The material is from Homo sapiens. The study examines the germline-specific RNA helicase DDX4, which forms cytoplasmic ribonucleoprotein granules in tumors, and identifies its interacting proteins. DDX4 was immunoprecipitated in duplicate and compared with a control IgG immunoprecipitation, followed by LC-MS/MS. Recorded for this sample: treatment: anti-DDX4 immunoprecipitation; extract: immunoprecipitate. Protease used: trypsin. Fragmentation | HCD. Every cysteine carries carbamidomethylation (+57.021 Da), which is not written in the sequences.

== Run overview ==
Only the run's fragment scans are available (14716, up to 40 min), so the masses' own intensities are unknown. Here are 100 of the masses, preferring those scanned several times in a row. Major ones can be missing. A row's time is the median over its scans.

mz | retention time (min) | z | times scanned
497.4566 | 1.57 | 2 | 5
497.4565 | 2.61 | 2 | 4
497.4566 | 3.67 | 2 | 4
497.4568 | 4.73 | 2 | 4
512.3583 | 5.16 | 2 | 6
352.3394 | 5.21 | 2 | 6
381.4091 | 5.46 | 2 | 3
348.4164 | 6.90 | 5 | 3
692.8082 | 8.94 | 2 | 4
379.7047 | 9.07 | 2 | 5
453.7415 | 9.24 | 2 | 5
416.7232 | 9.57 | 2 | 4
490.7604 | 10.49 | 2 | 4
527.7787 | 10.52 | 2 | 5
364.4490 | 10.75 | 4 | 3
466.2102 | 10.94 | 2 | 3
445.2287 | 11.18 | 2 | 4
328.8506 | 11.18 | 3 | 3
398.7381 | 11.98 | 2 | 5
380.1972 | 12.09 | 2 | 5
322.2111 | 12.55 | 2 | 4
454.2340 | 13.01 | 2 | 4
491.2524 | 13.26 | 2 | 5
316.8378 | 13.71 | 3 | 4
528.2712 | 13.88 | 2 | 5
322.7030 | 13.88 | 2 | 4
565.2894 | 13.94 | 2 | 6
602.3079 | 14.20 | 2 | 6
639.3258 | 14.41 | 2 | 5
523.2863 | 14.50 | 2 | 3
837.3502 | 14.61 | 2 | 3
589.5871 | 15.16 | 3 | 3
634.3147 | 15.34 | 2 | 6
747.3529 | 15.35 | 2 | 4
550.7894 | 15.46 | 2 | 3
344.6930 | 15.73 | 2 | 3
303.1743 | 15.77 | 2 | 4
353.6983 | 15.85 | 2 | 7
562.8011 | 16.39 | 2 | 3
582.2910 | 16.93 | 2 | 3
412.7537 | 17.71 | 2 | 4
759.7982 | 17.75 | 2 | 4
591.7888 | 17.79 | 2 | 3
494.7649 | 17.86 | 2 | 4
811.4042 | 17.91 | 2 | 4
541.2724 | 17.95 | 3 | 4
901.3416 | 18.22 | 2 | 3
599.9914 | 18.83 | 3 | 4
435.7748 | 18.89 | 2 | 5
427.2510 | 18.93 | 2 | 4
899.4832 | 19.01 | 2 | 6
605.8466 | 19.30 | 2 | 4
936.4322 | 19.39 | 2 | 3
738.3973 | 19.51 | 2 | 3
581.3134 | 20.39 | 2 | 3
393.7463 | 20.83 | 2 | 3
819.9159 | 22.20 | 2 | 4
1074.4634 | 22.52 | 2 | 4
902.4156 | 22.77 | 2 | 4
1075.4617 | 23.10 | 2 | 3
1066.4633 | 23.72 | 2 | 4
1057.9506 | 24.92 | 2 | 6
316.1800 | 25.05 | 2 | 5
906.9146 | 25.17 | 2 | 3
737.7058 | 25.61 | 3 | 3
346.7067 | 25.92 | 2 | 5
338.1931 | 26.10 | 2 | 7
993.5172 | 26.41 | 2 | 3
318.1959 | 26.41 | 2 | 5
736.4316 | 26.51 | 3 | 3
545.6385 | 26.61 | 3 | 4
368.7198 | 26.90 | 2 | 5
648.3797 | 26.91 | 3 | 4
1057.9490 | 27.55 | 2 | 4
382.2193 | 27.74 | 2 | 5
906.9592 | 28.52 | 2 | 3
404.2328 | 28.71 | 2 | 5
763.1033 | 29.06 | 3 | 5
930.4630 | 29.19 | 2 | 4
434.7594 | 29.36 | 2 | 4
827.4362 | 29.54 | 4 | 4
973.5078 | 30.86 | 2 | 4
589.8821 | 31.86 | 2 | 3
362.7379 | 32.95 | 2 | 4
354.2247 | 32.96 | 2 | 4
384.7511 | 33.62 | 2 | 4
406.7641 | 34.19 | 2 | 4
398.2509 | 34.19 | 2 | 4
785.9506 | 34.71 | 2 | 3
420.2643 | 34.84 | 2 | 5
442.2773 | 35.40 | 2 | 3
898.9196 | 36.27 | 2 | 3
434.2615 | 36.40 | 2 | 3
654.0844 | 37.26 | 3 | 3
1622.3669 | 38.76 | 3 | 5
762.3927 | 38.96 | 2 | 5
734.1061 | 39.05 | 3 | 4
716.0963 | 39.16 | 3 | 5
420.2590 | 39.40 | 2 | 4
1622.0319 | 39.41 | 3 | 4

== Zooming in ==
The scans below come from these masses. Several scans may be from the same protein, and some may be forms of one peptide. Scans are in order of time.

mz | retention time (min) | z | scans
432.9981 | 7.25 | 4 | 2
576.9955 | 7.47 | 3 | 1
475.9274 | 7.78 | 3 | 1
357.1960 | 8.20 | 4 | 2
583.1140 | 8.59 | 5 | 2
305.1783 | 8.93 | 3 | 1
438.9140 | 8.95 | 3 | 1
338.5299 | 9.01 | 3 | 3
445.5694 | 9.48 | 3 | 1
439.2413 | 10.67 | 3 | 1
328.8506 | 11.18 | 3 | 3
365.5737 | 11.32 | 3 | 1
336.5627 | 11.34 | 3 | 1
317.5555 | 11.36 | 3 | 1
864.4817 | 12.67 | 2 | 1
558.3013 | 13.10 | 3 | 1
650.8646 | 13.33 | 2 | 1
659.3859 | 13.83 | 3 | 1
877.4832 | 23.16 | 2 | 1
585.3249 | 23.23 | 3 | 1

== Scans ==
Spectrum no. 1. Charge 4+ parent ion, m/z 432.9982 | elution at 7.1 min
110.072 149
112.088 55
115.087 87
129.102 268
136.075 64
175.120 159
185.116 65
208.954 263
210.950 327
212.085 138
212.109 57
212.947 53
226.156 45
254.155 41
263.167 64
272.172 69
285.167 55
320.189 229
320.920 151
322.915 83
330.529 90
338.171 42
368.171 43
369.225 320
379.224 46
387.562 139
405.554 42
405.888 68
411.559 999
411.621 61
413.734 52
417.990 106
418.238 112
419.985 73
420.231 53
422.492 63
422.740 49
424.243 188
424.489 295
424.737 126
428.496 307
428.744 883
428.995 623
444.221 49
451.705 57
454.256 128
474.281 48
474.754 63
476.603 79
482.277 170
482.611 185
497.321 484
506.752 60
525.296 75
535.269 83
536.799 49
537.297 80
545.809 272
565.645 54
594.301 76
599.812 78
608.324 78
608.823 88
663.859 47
Candidate: QRPTRPPRQDKPPR (fairly confident, 95%)
Peak labels: 175.12 = y1, 272.17 = y2, 369.23 = y3, 185.12 = y3++, 497.32 = y4, 545.81 = y9++, 482.28 = y12+++, 285.17 = b2, 320.19 = b5++, 330.53 = b8+++, 411.56 = b10+++, 454.26 = b11+++, 536.80 = y9-H2O++, 537.30 = y9-NH3++, 608.32 = b10-NH3++, 428.50 = parent-H2O++++, 428.74 = parent-NH3++++, 226.16 = int KP, 594.30 = int PPRQD, 112.09 = imm. R-NH3, 429.00 = parent-NH3++++ isotope, 482.61 = y12+++ isotope, 608.82 = b10-NH3++ isotope

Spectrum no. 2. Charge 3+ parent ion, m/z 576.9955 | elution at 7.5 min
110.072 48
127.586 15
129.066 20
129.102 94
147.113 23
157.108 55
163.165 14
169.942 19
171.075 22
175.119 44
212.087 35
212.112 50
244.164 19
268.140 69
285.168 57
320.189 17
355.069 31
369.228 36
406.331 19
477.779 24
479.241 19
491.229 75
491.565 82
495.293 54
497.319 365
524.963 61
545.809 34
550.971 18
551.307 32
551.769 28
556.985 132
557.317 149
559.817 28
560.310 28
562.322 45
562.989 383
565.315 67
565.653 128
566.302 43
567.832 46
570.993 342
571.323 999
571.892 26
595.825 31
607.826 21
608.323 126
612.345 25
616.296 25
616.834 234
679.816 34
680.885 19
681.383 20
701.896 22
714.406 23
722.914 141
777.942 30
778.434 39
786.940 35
The same neutral mass as scan 1, at another charge and at about the same time. Recurring here: that scan's b2, b5++, y1, y3, y4 and y9++.
Candidate: QRPTRPPRQDKPPR (confident, 99%)
Peak labels: 175.12 = y1, 369.23 = y3, 497.32 = y4, 612.35 = y5, 545.81 = y9++, 722.91 = y12++, 285.17 = b2, 320.19 = b5++, 495.29 = b8++, 616.83 = b10++, 680.89 = b11++, 777.94 = b13++, 157.11 = y1-H2O, 714.41 = y12-NH3++, 268.14 = b2-NH3, 607.83 = b10-H2O++, 608.32 = b10-NH3++, 570.99 = parent-H2O+++, 571.32 = parent-NH3+++, 681.38 = b11++ isotope

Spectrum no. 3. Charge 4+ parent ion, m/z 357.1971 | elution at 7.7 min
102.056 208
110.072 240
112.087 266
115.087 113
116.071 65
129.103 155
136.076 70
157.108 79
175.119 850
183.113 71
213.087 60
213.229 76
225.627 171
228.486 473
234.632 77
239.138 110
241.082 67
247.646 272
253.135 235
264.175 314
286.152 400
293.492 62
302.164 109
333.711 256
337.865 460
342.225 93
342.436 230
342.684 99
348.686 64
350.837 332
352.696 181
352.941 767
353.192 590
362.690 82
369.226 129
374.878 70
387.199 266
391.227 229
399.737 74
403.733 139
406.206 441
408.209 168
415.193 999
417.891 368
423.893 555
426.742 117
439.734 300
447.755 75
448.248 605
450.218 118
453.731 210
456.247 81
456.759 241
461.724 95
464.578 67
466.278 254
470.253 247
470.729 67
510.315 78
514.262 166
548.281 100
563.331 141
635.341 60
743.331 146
Candidate: REEVNDRPVRR (confident, 99%)
Peak labels: 175.12 = y1, 264.18 = y4++, 342.23 = y5++, 228.49 = y5+++, 399.74 = y6++, 456.76 = y7++, 337.87 = y8+++, 635.34 = y10++, 423.89 = y10+++, 286.15 = b2, 415.19 = b3, 514.26 = b4, 743.33 = b6, 450.22 = b7++, 548.28 = b9++, 417.89 = b10+++, 157.11 = y1-H2O, 510.32 = y4-NH3, 333.71 = y5-NH3++, 391.23 = y6-NH3++, 447.76 = y7-H2O++, 448.25 = y7-NH3++, 387.20 = a3, 352.70 = parent-H2O++++, 352.94 = parent-NH3++++, 102.06 = imm. E, 112.09 = imm. R-NH3, 353.19 = parent-NH3++++ isotope

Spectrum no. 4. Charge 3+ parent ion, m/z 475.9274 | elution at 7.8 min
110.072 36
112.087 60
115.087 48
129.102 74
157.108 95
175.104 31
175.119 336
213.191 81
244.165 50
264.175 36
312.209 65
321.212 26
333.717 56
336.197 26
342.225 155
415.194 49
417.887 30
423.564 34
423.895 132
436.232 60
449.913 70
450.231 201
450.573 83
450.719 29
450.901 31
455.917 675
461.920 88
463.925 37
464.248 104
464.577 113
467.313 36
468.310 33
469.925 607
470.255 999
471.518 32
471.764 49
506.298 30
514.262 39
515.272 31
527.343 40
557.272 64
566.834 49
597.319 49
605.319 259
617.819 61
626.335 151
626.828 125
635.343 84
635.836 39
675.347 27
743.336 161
The same neutral mass as scan 3, at another charge and at about the same time. The peaks in common include scan 3's b3, b4, b6, y1, y4++, y5++, y10++ and y10+++.
Candidate: REEVNDRPVRR (confident, 99%)
Peak labels: 175.12 = y1, 527.34 = y4, 264.18 = y4++, 342.23 = y5++, 506.30 = y8++, 635.34 = y10++, 423.90 = y10+++, 415.19 = b3, 514.26 = b4, 743.34 = b6, 626.34 = b10++, 157.11 = y1-H2O, 333.72 = y5-NH3++, 626.83 = y10-NH3++, 617.82 = b10-NH3++, 469.93 = parent-H2O+++, 470.26 = parent-NH3+++, 112.09 = imm. R-NH3

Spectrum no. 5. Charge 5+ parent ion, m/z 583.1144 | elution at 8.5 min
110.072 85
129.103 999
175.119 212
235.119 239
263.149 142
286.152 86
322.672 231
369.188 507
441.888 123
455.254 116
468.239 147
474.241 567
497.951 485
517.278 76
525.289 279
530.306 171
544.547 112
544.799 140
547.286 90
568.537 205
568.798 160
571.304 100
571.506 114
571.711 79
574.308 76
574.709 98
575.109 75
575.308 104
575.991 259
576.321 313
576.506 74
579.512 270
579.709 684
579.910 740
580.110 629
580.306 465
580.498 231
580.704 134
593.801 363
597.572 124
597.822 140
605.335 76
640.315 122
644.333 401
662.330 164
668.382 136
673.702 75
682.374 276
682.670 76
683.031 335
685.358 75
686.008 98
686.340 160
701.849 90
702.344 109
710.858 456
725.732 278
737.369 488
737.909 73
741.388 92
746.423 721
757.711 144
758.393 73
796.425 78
Candidate: REERPENKKPVKPHSSFKPDNHVR (fairly confident, 90%)
Peak labels: 175.12 = y1, 525.29 = y4, 263.15 = y4++, 640.32 = y5, 737.37 = y6, 369.19 = y6++, 593.80 = y10++, 662.33 = y11++, 441.89 = y11+++, 710.86 = y12++, 474.24 = y12+++, 286.15 = b2, 682.37 = b11++, 455.25 = b11+++, 746.42 = b12++, 497.95 = b12+++, 530.31 = b13+++, 575.99 = b14+++, 683.03 = b17+++, 725.73 = b18+++, 796.43 = b20+++, 701.85 = y12-H2O++, 702.34 = y12-NH3++, 575.31 = b9-H2O++, 737.91 = b12-NH3++, 579.51 = parent-H2O^5, 579.71 = parent-NH3^5, 235.12 = int PH, 110.07 = imm. H, 576.32 = b14+++ isotope, 579.91 = parent-NH3^5 isotope, 580.11 = parent-NH3^5 2nd isotope, 580.31 = parent-NH3^5 3rd isotope

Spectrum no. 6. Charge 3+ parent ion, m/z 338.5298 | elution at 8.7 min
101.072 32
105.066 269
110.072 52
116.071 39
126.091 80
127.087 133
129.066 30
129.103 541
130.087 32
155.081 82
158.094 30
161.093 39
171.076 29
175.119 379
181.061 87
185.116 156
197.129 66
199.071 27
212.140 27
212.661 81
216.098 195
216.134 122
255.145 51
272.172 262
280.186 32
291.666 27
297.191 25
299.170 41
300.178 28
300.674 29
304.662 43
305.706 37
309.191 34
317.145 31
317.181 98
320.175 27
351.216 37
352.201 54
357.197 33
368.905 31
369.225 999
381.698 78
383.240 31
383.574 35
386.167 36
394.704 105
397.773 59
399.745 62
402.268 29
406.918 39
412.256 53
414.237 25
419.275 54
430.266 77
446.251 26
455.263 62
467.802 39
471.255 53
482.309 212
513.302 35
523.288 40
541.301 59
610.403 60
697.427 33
Candidate: SQTSKLPPR (confident, 99%)
Peak labels: 175.12 = y1, 272.17 = y2, 369.23 = y3, 185.12 = y3++, 482.31 = y4, 610.40 = y5, 305.71 = y5++, 399.75 = y7++, 216.10 = b2, 317.15 = b3, 158.09 = y1-NH3, 255.15 = y2-NH3, 351.22 = y3-H2O, 352.20 = y3-NH3, 297.19 = y5-NH3++, 455.26 = y8-NH3++, 199.07 = b2-NH3, 386.17 = b4-H2O, 216.13 = int SK, 299.17 = int TSK-H2O, 317.18 = int TSK, 430.27 = int TSKL, 101.07 = imm. Q

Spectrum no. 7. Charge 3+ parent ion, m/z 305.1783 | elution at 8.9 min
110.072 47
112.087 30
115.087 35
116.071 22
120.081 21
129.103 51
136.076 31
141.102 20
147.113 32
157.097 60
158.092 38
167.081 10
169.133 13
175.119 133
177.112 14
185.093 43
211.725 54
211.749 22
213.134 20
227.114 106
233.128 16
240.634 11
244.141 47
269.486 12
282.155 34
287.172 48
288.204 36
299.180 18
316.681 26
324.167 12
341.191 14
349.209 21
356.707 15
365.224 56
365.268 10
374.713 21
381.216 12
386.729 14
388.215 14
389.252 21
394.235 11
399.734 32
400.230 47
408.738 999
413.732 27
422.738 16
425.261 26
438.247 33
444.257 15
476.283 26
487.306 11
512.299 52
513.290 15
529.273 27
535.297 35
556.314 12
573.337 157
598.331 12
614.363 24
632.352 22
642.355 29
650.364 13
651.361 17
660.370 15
Candidate: PSRPSTLR (confident, 99%)
Peak labels: 175.12 = y1, 288.20 = y2, 389.25 = y3, 476.28 = y4, 573.34 = y5, 287.17 = y5++, 365.22 = y6++, 408.74 = y7++, 185.09 = b2, 341.19 = b3, 438.25 = b4, 158.09 = y1-NH3, 556.31 = y5-NH3, 356.71 = y6-NH3++, 399.73 = y7-H2O++, 400.23 = y7-NH3++, 167.08 = b2-H2O, 324.17 = b3-NH3, 157.10 = a2, 244.14 = int SR, 112.09 = imm. R-NH3

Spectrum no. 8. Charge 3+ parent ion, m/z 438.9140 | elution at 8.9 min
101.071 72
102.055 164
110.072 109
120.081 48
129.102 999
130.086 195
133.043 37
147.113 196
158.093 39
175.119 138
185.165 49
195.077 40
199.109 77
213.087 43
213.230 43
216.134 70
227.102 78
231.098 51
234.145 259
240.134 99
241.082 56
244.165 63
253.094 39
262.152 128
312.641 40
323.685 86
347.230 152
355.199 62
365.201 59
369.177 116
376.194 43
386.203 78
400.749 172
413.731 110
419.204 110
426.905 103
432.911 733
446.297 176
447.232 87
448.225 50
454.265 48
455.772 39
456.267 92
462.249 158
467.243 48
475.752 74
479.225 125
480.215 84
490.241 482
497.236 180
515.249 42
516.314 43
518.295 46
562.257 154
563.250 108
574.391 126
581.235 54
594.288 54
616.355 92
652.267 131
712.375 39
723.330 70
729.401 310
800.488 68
Candidate: EEKQPEKVISK (confident, 99%)
Peak labels: 147.11 = y1, 234.15 = y2, 347.23 = y3, 446.30 = y4, 574.39 = y5, 800.49 = y7, 400.75 = y7++, 515.25 = b4, 129.10 = y1-H2O, 130.09 = y1-NH3, 216.13 = y2-H2O, 455.77 = y8-H2O++, 456.27 = y8-NH3++, 241.08 = b2-H2O, 369.18 = b3-H2O, 497.24 = b4-H2O, 594.29 = b5-H2O, 723.33 = b6-H2O, 475.75 = b8-H2O++, 102.06 = a1, 231.10 = a2, 432.91 = parent-H2O+++, 355.20 = int PEK, 386.20 = int EKQ, 454.27 = int PEKV, 101.07 = imm. Q

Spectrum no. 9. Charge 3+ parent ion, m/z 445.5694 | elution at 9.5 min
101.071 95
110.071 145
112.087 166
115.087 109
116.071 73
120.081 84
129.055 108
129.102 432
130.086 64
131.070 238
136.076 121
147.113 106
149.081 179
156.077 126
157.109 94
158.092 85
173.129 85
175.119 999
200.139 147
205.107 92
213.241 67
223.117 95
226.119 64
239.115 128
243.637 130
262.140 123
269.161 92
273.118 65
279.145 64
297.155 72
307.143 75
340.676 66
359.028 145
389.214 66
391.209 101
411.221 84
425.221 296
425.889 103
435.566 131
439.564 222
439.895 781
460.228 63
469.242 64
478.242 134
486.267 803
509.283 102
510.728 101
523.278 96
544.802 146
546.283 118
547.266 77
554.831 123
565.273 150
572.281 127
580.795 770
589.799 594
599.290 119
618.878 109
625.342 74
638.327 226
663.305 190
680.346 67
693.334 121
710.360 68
Candidate: RSFSSQRPVDR (confident, 99%)
Peak labels: 175.12 = y1, 389.21 = y3, 486.27 = y4, 243.64 = y4++, 546.28 = y9++, 589.80 = y10++, 391.21 = b3, 478.24 = b4, 565.27 = b5, 693.33 = b6, 425.22 = b7++, 523.28 = b9++, 580.80 = b10++, 157.11 = y1-H2O, 158.09 = y1-NH3, 273.12 = y2-NH3, 469.24 = y4-NH3, 625.34 = y5-NH3, 460.23 = b4-H2O, 547.27 = b5-H2O, 572.28 = b10-NH3++, 439.56 = parent-H2O+++, 439.90 = parent-NH3+++, 101.07 = imm. Q, 112.09 = imm. R-NH3, 120.08 = imm. F

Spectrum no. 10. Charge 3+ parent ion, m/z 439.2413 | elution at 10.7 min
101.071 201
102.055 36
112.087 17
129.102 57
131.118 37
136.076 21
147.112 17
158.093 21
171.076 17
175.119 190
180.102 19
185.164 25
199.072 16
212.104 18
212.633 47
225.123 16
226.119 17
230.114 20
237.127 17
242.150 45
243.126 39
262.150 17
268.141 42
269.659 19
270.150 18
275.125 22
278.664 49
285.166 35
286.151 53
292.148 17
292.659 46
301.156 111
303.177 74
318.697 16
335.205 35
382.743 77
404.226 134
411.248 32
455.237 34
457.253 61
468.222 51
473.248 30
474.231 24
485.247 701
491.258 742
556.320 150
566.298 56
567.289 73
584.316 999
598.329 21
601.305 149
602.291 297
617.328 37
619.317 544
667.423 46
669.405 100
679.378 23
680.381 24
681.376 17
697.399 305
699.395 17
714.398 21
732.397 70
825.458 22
Candidate: QRAEVLQSTQR (confident, 99%)
Peak labels: 175.12 = y1, 303.18 = y2, 404.23 = y3, 491.26 = y4, 619.32 = y5, 732.40 = y6, 285.17 = b2, 485.25 = b4, 243.13 = b4++, 584.32 = b5, 292.66 = b5++, 697.40 = b6, 825.46 = b7, 158.09 = y1-NH3, 286.15 = y2-NH3, 473.25 = y4-H2O, 474.23 = y4-NH3, 237.13 = y4-H2O++, 601.31 = y5-H2O, 602.29 = y5-NH3, 301.16 = y5-H2O++, 268.14 = b2-NH3, 468.22 = b4-NH3, 567.29 = b5-NH3, 101.07 = a1, 457.25 = a4, 556.32 = a5, 669.41 = a6, 212.10 = int TQ-H2O, 230.11 = int TQ, 242.15 = int LQ, 102.06 = imm. E, 112.09 = imm. R-NH3

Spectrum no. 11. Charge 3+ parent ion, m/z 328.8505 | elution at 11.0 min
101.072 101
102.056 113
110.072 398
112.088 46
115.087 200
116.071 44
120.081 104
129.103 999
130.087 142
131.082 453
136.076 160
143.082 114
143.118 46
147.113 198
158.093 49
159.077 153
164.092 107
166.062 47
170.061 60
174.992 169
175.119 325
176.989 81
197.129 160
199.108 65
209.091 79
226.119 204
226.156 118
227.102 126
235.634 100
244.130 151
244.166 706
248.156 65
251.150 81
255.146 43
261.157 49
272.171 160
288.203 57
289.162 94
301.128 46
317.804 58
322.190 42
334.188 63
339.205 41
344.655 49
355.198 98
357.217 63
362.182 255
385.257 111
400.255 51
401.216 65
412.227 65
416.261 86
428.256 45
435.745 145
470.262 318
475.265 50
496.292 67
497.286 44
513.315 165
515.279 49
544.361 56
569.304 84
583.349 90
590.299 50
Candidate: SADKIPEPK (confident, 99%)
Peak labels: 147.11 = y1, 244.17 = y2, 470.26 = y4, 235.63 = y4++, 583.35 = y5, 159.08 = b2, 515.28 = b5, 129.10 = y1-H2O, 130.09 = y1-NH3, 226.16 = y2-H2O, 355.20 = y3-H2O, 131.08 = a2, 357.22 = int DKI, 102.06 = imm. E

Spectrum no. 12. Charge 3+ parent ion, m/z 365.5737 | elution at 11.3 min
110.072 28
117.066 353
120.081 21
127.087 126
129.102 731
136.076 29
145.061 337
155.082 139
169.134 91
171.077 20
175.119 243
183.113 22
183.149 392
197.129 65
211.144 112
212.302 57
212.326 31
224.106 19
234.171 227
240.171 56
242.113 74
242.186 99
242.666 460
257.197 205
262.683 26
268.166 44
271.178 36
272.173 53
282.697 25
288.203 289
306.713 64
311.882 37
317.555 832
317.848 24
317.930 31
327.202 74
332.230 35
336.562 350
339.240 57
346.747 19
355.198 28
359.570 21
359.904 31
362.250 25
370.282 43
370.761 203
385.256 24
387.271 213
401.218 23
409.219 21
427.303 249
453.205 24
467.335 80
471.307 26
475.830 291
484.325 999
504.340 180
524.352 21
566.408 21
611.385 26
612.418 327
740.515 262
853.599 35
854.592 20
Candidate: SGPIKKPVLR (confident, 99%)
Peak labels: 175.12 = y1, 288.20 = y2, 387.27 = y3, 484.33 = y4, 242.67 = y4++, 612.42 = y5, 306.71 = y5++, 740.52 = y6, 370.76 = y6++, 853.60 = y7, 427.30 = y7++, 475.83 = y8++, 317.56 = y8+++, 504.34 = y9++, 336.56 = y9+++, 145.06 = b2, 242.11 = b3, 355.20 = b4, 611.39 = b6, 271.18 = y2-NH3, 362.25 = y6-NH3++, 224.11 = b3-H2O, 117.07 = a2, 327.20 = a4, 359.57 = parent-H2O+++, 127.09 = int GP-CO, 155.08 = int GP, 169.13 = int PV-CO, 183.15 = int PI-CO, 197.13 = int PV, 211.14 = int PI, 242.19 = int IK, 257.20 = int KK, 268.17 = int GPI, 339.24 = int PIK, 370.28 = int IKK, 467.34 = int PIKK

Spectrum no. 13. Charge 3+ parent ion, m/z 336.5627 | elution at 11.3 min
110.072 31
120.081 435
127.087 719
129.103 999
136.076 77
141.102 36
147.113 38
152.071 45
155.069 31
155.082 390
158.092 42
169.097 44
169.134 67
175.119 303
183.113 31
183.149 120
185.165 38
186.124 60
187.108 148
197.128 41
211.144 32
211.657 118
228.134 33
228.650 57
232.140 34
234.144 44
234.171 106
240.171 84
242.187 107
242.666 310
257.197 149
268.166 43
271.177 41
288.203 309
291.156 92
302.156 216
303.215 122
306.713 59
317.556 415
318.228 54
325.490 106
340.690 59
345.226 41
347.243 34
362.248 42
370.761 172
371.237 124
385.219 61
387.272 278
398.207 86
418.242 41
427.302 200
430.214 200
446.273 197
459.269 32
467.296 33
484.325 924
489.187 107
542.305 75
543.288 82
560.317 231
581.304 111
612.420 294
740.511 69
Against scan 12, this peptide measures about 87.03 Da lighter. Shared peaks include that scan's y4, y4++, y5, y5++, y6, y6++, y7++ and y8+++. Moved by the same mass: scan 12's b3 to 155.08 (b2 here), b4 to 268.17 (b3 here).
Candidate: GPIKKPVLR (confident, 99%)
Peak labels: 175.12 = y1, 288.20 = y2, 387.27 = y3, 484.33 = y4, 242.67 = y4++, 612.42 = y5, 306.71 = y5++, 740.51 = y6, 370.76 = y6++, 427.30 = y7++, 317.56 = y8+++, 155.08 = b2, 268.17 = b3, 158.09 = y1-NH3, 271.18 = y2-NH3, 467.30 = y4-NH3, 362.25 = y6-NH3++, 127.09 = a2, 240.17 = a3, 169.13 = int PV-CO, 183.15 = int PI-CO, 197.13 = int PV, 211.14 = int PI, 242.19 = int IK, 257.20 = int KK

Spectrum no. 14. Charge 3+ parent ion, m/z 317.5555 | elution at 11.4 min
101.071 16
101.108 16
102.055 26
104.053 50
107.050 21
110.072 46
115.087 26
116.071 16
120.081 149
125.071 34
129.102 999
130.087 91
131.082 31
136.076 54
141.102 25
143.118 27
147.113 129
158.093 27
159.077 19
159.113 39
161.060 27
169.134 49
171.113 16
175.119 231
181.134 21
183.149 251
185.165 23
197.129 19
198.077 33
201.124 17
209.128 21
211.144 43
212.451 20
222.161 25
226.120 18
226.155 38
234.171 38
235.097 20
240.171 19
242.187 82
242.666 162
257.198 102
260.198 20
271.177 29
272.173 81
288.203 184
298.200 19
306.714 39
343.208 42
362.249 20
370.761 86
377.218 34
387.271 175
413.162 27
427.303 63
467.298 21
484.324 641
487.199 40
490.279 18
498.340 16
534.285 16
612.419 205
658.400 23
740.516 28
Compared with scan 13, this peptide measures about 57.02 Da lighter. Shared peaks include that scan's y3, y4, y4++, y5, y5++, y6, y6++ and y7++. Shifted by that mass: scan 13's b3 to 211.14 (b2 here).
Candidate: PIKKPVLR (confident, 99%)
Peak labels: 175.12 = y1, 288.20 = y2, 387.27 = y3, 484.32 = y4, 242.67 = y4++, 612.42 = y5, 306.71 = y5++, 740.52 = y6, 370.76 = y6++, 427.30 = y7++, 211.14 = b2, 234.17 = b4++, 158.09 = y1-NH3, 271.18 = y2-NH3, 467.30 = y4-NH3, 298.20 = y5-NH3++, 362.25 = y6-NH3++, 183.15 = a2, 169.13 = int PV-CO, 197.13 = int PV, 226.16 = int KP, 242.19 = int IK, 257.20 = int KK, 101.11 = imm. K

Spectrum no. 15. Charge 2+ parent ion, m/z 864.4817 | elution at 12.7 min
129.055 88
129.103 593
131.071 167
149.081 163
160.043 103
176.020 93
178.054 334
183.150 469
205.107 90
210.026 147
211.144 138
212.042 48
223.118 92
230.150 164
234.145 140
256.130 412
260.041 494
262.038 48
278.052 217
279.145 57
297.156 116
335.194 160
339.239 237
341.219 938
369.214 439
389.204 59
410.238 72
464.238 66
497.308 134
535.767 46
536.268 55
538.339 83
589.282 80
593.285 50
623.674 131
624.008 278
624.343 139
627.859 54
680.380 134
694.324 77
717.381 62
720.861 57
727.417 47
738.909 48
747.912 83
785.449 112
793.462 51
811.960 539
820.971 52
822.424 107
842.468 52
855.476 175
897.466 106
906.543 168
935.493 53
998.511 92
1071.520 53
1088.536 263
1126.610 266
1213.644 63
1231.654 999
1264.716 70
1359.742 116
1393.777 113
Candidate: TGPIKPQAIKTEETKS (confident, 99%)
Peak labels: 234.15 = y2, 335.19 = y3, 464.24 = y4, 593.29 = y5, 694.32 = y6, 822.42 = y7, 935.49 = y8, 1231.65 = y11, 1359.74 = y12, 680.38 = y12++, 785.45 = y14++, 256.13 = b3, 369.21 = b4, 497.31 = b5, 793.46 = b8, 906.54 = b9, 1264.72 = b12, 1393.78 = b13, 747.91 = b14++, 811.96 = b15++, 1213.64 = y11-H2O, 624.34 = b12-NH3++, 738.91 = b14-H2O++, 341.22 = a4, 855.48 = parent-H2O++, 297.16 = int PQA, 339.24 = int PIK, 410.24 = int PQAI, 538.34 = int PQAIK

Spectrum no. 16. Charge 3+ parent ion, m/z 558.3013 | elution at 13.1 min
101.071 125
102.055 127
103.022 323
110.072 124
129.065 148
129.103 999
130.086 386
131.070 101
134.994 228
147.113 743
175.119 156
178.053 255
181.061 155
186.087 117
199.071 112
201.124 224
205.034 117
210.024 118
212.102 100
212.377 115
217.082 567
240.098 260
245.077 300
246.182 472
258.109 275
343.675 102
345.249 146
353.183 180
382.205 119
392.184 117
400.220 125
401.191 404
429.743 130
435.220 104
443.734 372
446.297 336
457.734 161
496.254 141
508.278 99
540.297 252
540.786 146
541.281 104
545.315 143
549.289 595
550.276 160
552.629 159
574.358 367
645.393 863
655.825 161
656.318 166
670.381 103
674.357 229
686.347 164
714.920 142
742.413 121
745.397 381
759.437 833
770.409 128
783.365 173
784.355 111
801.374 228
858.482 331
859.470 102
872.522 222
Candidate: DEKKNADLNAQTVVK (confident, 99%)
Peak labels: 147.11 = y1, 246.18 = y2, 345.25 = y3, 446.30 = y4, 574.36 = y5, 645.39 = y6, 759.44 = y7, 872.52 = y8, 714.92 = y13++, 245.08 = b2, 686.35 = b6, 343.68 = b6++, 801.37 = b7, 401.19 = b7++, 457.73 = b8++, 550.28 = b10++, 129.10 = y1-H2O, 130.09 = y1-NH3, 742.41 = y7-NH3, 783.37 = b7-H2O, 784.36 = b7-NH3, 392.18 = b7-H2O++, 655.83 = b12-H2O++, 656.32 = b12-NH3++, 217.08 = a2, 552.63 = parent-NH3+++, 186.09 = int NA, 201.12 = int TV, 400.22 = int AQTV, 101.07 = imm. Q, 102.06 = imm. E

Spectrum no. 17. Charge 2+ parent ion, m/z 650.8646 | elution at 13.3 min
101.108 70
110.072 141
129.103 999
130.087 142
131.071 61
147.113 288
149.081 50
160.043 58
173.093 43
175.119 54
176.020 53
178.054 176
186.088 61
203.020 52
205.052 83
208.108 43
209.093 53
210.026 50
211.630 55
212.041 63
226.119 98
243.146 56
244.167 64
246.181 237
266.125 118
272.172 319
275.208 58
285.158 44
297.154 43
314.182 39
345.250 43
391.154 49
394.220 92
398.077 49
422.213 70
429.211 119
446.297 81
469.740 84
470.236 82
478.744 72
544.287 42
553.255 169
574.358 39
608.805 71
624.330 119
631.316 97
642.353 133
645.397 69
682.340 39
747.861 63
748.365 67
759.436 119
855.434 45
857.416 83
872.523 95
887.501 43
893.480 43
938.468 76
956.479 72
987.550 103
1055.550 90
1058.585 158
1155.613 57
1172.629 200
Compared with scan 16, the neutral mass is about 372.17 Da lighter. Recurring here: that scan's y1, y2, y3, y4, y5, y6, y7 and y8. Shifted by that mass: that scan's b6 to 314.18 (b3 here), b7 to 429.21 (b4 here).
Candidate: KNADLNAQTVVK (confident, 99%)
Peak labels: 147.11 = y1, 246.18 = y2, 345.25 = y3, 446.30 = y4, 574.36 = y5, 645.40 = y6, 759.44 = y7, 872.52 = y8, 987.55 = y9, 1058.59 = y10, 1172.63 = y11, 243.15 = b2, 314.18 = b3, 429.21 = b4, 855.43 = b8, 956.48 = b9, 478.74 = b9++, 1055.55 = b10, 129.10 = y1-H2O, 130.09 = y1-NH3, 1155.61 = y11-NH3, 226.12 = b2-NH3, 297.15 = b3-NH3, 938.47 = b9-H2O, 469.74 = b9-H2O++, 101.11 = a1, 642.35 = parent-NH3++, 186.09 = int NA

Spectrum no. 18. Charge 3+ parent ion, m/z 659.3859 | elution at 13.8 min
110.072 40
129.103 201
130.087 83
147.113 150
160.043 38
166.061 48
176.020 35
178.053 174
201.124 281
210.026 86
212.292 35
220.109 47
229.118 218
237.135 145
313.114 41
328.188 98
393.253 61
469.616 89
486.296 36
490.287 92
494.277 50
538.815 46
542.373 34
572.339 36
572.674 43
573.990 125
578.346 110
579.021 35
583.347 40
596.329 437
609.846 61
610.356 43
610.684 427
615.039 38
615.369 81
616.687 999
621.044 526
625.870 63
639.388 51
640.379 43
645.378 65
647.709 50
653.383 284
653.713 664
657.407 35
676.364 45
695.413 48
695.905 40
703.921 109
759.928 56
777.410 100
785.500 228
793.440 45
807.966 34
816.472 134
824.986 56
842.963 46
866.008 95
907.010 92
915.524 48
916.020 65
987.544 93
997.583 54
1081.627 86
Candidate: DLVIERPRPDSRPAVKK (confident, 99%)
Peak labels: 147.11 = y1, 785.50 = y7, 393.25 = y7++, 997.58 = y9, 625.87 = y11++, 703.92 = y12++, 824.99 = y14++, 583.35 = y15+++, 621.04 = y16+++, 229.12 = b2, 328.19 = b3, 490.29 = b8++, 538.82 = b9++, 596.33 = b10++, 915.52 = b16++, 129.10 = y1-H2O, 130.09 = y1-NH3, 695.41 = y12-NH3++, 759.93 = y13-NH3++, 816.47 = y14-NH3++, 866.01 = y15-NH3++, 842.96 = b15-NH3++, 907.01 = b16-NH3++, 201.12 = a2, 653.38 = parent-H2O+++, 653.71 = parent-NH3+++, 916.02 = b16++ isotope

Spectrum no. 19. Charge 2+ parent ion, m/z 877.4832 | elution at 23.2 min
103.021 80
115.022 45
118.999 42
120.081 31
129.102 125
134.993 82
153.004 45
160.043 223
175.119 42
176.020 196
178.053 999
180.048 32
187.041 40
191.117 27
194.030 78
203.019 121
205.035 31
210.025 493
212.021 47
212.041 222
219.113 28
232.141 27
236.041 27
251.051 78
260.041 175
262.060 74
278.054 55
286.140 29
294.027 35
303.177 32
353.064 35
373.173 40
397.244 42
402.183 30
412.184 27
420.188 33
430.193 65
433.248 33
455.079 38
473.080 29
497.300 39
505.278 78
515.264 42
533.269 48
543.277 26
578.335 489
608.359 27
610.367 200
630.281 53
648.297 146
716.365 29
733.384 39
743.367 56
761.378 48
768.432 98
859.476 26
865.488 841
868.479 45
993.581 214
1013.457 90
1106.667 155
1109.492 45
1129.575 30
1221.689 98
Candidate: AFGSGIDIKPGTPPIAGR (confident, 99%)
Peak labels: 175.12 = y1, 232.14 = y2, 303.18 = y3, 610.37 = y6, 768.43 = y8, 865.49 = y9, 433.25 = y9++, 993.58 = y10, 497.30 = y10++, 1106.67 = y11, 1221.69 = y12, 219.11 = b2, 420.19 = b5, 533.27 = b6, 648.30 = b7, 761.38 = b8, 515.26 = b6-H2O, 630.28 = b7-H2O, 743.37 = b8-H2O, 191.12 = a2, 505.28 = a6, 733.38 = a8, 868.48 = parent-H2O++, 286.14 = int GID, 373.17 = int SGID, 120.08 = imm. F

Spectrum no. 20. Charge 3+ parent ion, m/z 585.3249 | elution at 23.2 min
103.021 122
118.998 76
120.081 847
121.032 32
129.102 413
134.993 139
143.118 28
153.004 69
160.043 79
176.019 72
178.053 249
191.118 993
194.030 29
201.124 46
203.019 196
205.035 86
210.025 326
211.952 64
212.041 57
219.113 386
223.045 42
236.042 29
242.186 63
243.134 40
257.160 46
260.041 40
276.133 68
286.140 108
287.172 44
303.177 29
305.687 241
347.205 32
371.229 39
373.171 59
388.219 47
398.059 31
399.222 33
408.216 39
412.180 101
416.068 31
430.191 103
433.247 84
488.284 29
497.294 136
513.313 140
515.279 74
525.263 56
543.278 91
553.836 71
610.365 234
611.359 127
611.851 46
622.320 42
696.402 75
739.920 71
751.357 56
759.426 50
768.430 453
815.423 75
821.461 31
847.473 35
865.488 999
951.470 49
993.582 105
Same neutral mass as scan 19, in a different charge state and at about the same time. Shared peaks include scan 19's b2, y3, y6, y8, y9, y9++, y10 and y10++.
Candidate: AFGSGIDIKPGTPPIAGR (confident, 99%)
Peak labels: 303.18 = y3, 513.31 = y5, 257.16 = y5++, 610.37 = y6, 305.69 = y6++, 768.43 = y8, 865.49 = y9, 433.25 = y9++, 993.58 = y10, 497.29 = y10++, 553.84 = y11++, 696.40 = y14++, 739.92 = y15++, 219.11 = b2, 276.13 = b3, 347.21 = y7-H2O++, 847.47 = y9-H2O, 759.43 = y16-H2O++, 191.12 = a2, 242.19 = int IK, 286.14 = int GID, 373.17 = int SGID, 399.22 = int GIDI, 120.08 = imm. F

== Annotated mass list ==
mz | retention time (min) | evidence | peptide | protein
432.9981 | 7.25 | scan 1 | QRPTRPPRQDKPPR | PRRC2C
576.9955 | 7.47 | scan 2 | QRPTRPPRQDKPPR | PRRC2C
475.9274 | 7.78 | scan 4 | REEVNDRPVRR | PRRC2C
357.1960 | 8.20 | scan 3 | REEVNDRPVRR | PRRC2C
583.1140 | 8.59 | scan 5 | REERPENKKPVKPHSSFKPDNHVR | PRRC2C
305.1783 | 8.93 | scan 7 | PSRPSTLR | PRRC2C
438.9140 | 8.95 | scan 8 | EEKQPEKVISK | PRRC2C
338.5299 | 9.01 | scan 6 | SQTSKLPPR | PRRC2C
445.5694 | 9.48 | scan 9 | RSFSSQRPVDR | PRRC2C
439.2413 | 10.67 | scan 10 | QRAEVLQSTQR | PRRC2C
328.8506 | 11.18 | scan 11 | SADKIPEPK | PRRC2C
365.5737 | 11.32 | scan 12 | SGPIKKPVLR | PRRC2C
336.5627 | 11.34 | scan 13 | GPIKKPVLR | PRRC2C
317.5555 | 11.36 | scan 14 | PIKKPVLR | PRRC2C
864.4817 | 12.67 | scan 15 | TGPIKPQAIKTEETKS | PRRC2C
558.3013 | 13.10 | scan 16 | DEKKNADLNAQTVVK | PRRC2C
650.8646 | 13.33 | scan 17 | KNADLNAQTVVK | PRRC2C
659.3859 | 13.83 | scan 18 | DLVIERPRPDSRPAVKK | PRRC2C
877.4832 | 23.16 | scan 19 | AFGSGIDIKPGTPPIAGR | PRRC2C
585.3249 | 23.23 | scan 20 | AFGSGIDIKPGTPPIAGR | PRRC2C

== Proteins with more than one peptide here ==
- Scans 1, 2, 3, 4, 5, 6, 7, 8, 9, 10, 11, 12, 13, 14, 15, 16, 17, 18, 19 and 20: 17 peptides of Protein PRRC2C (PRRC2C, Q9Y520). These scans cover residues 1002-1022, 1134-1161, 1289-1312, 1359-1366, 1423-1436, 1512-1526, 1541-1551, 1720-1728, 2076-2084, 2662-2679, 2813-2823 and 2881-2896 of its 2896 residues.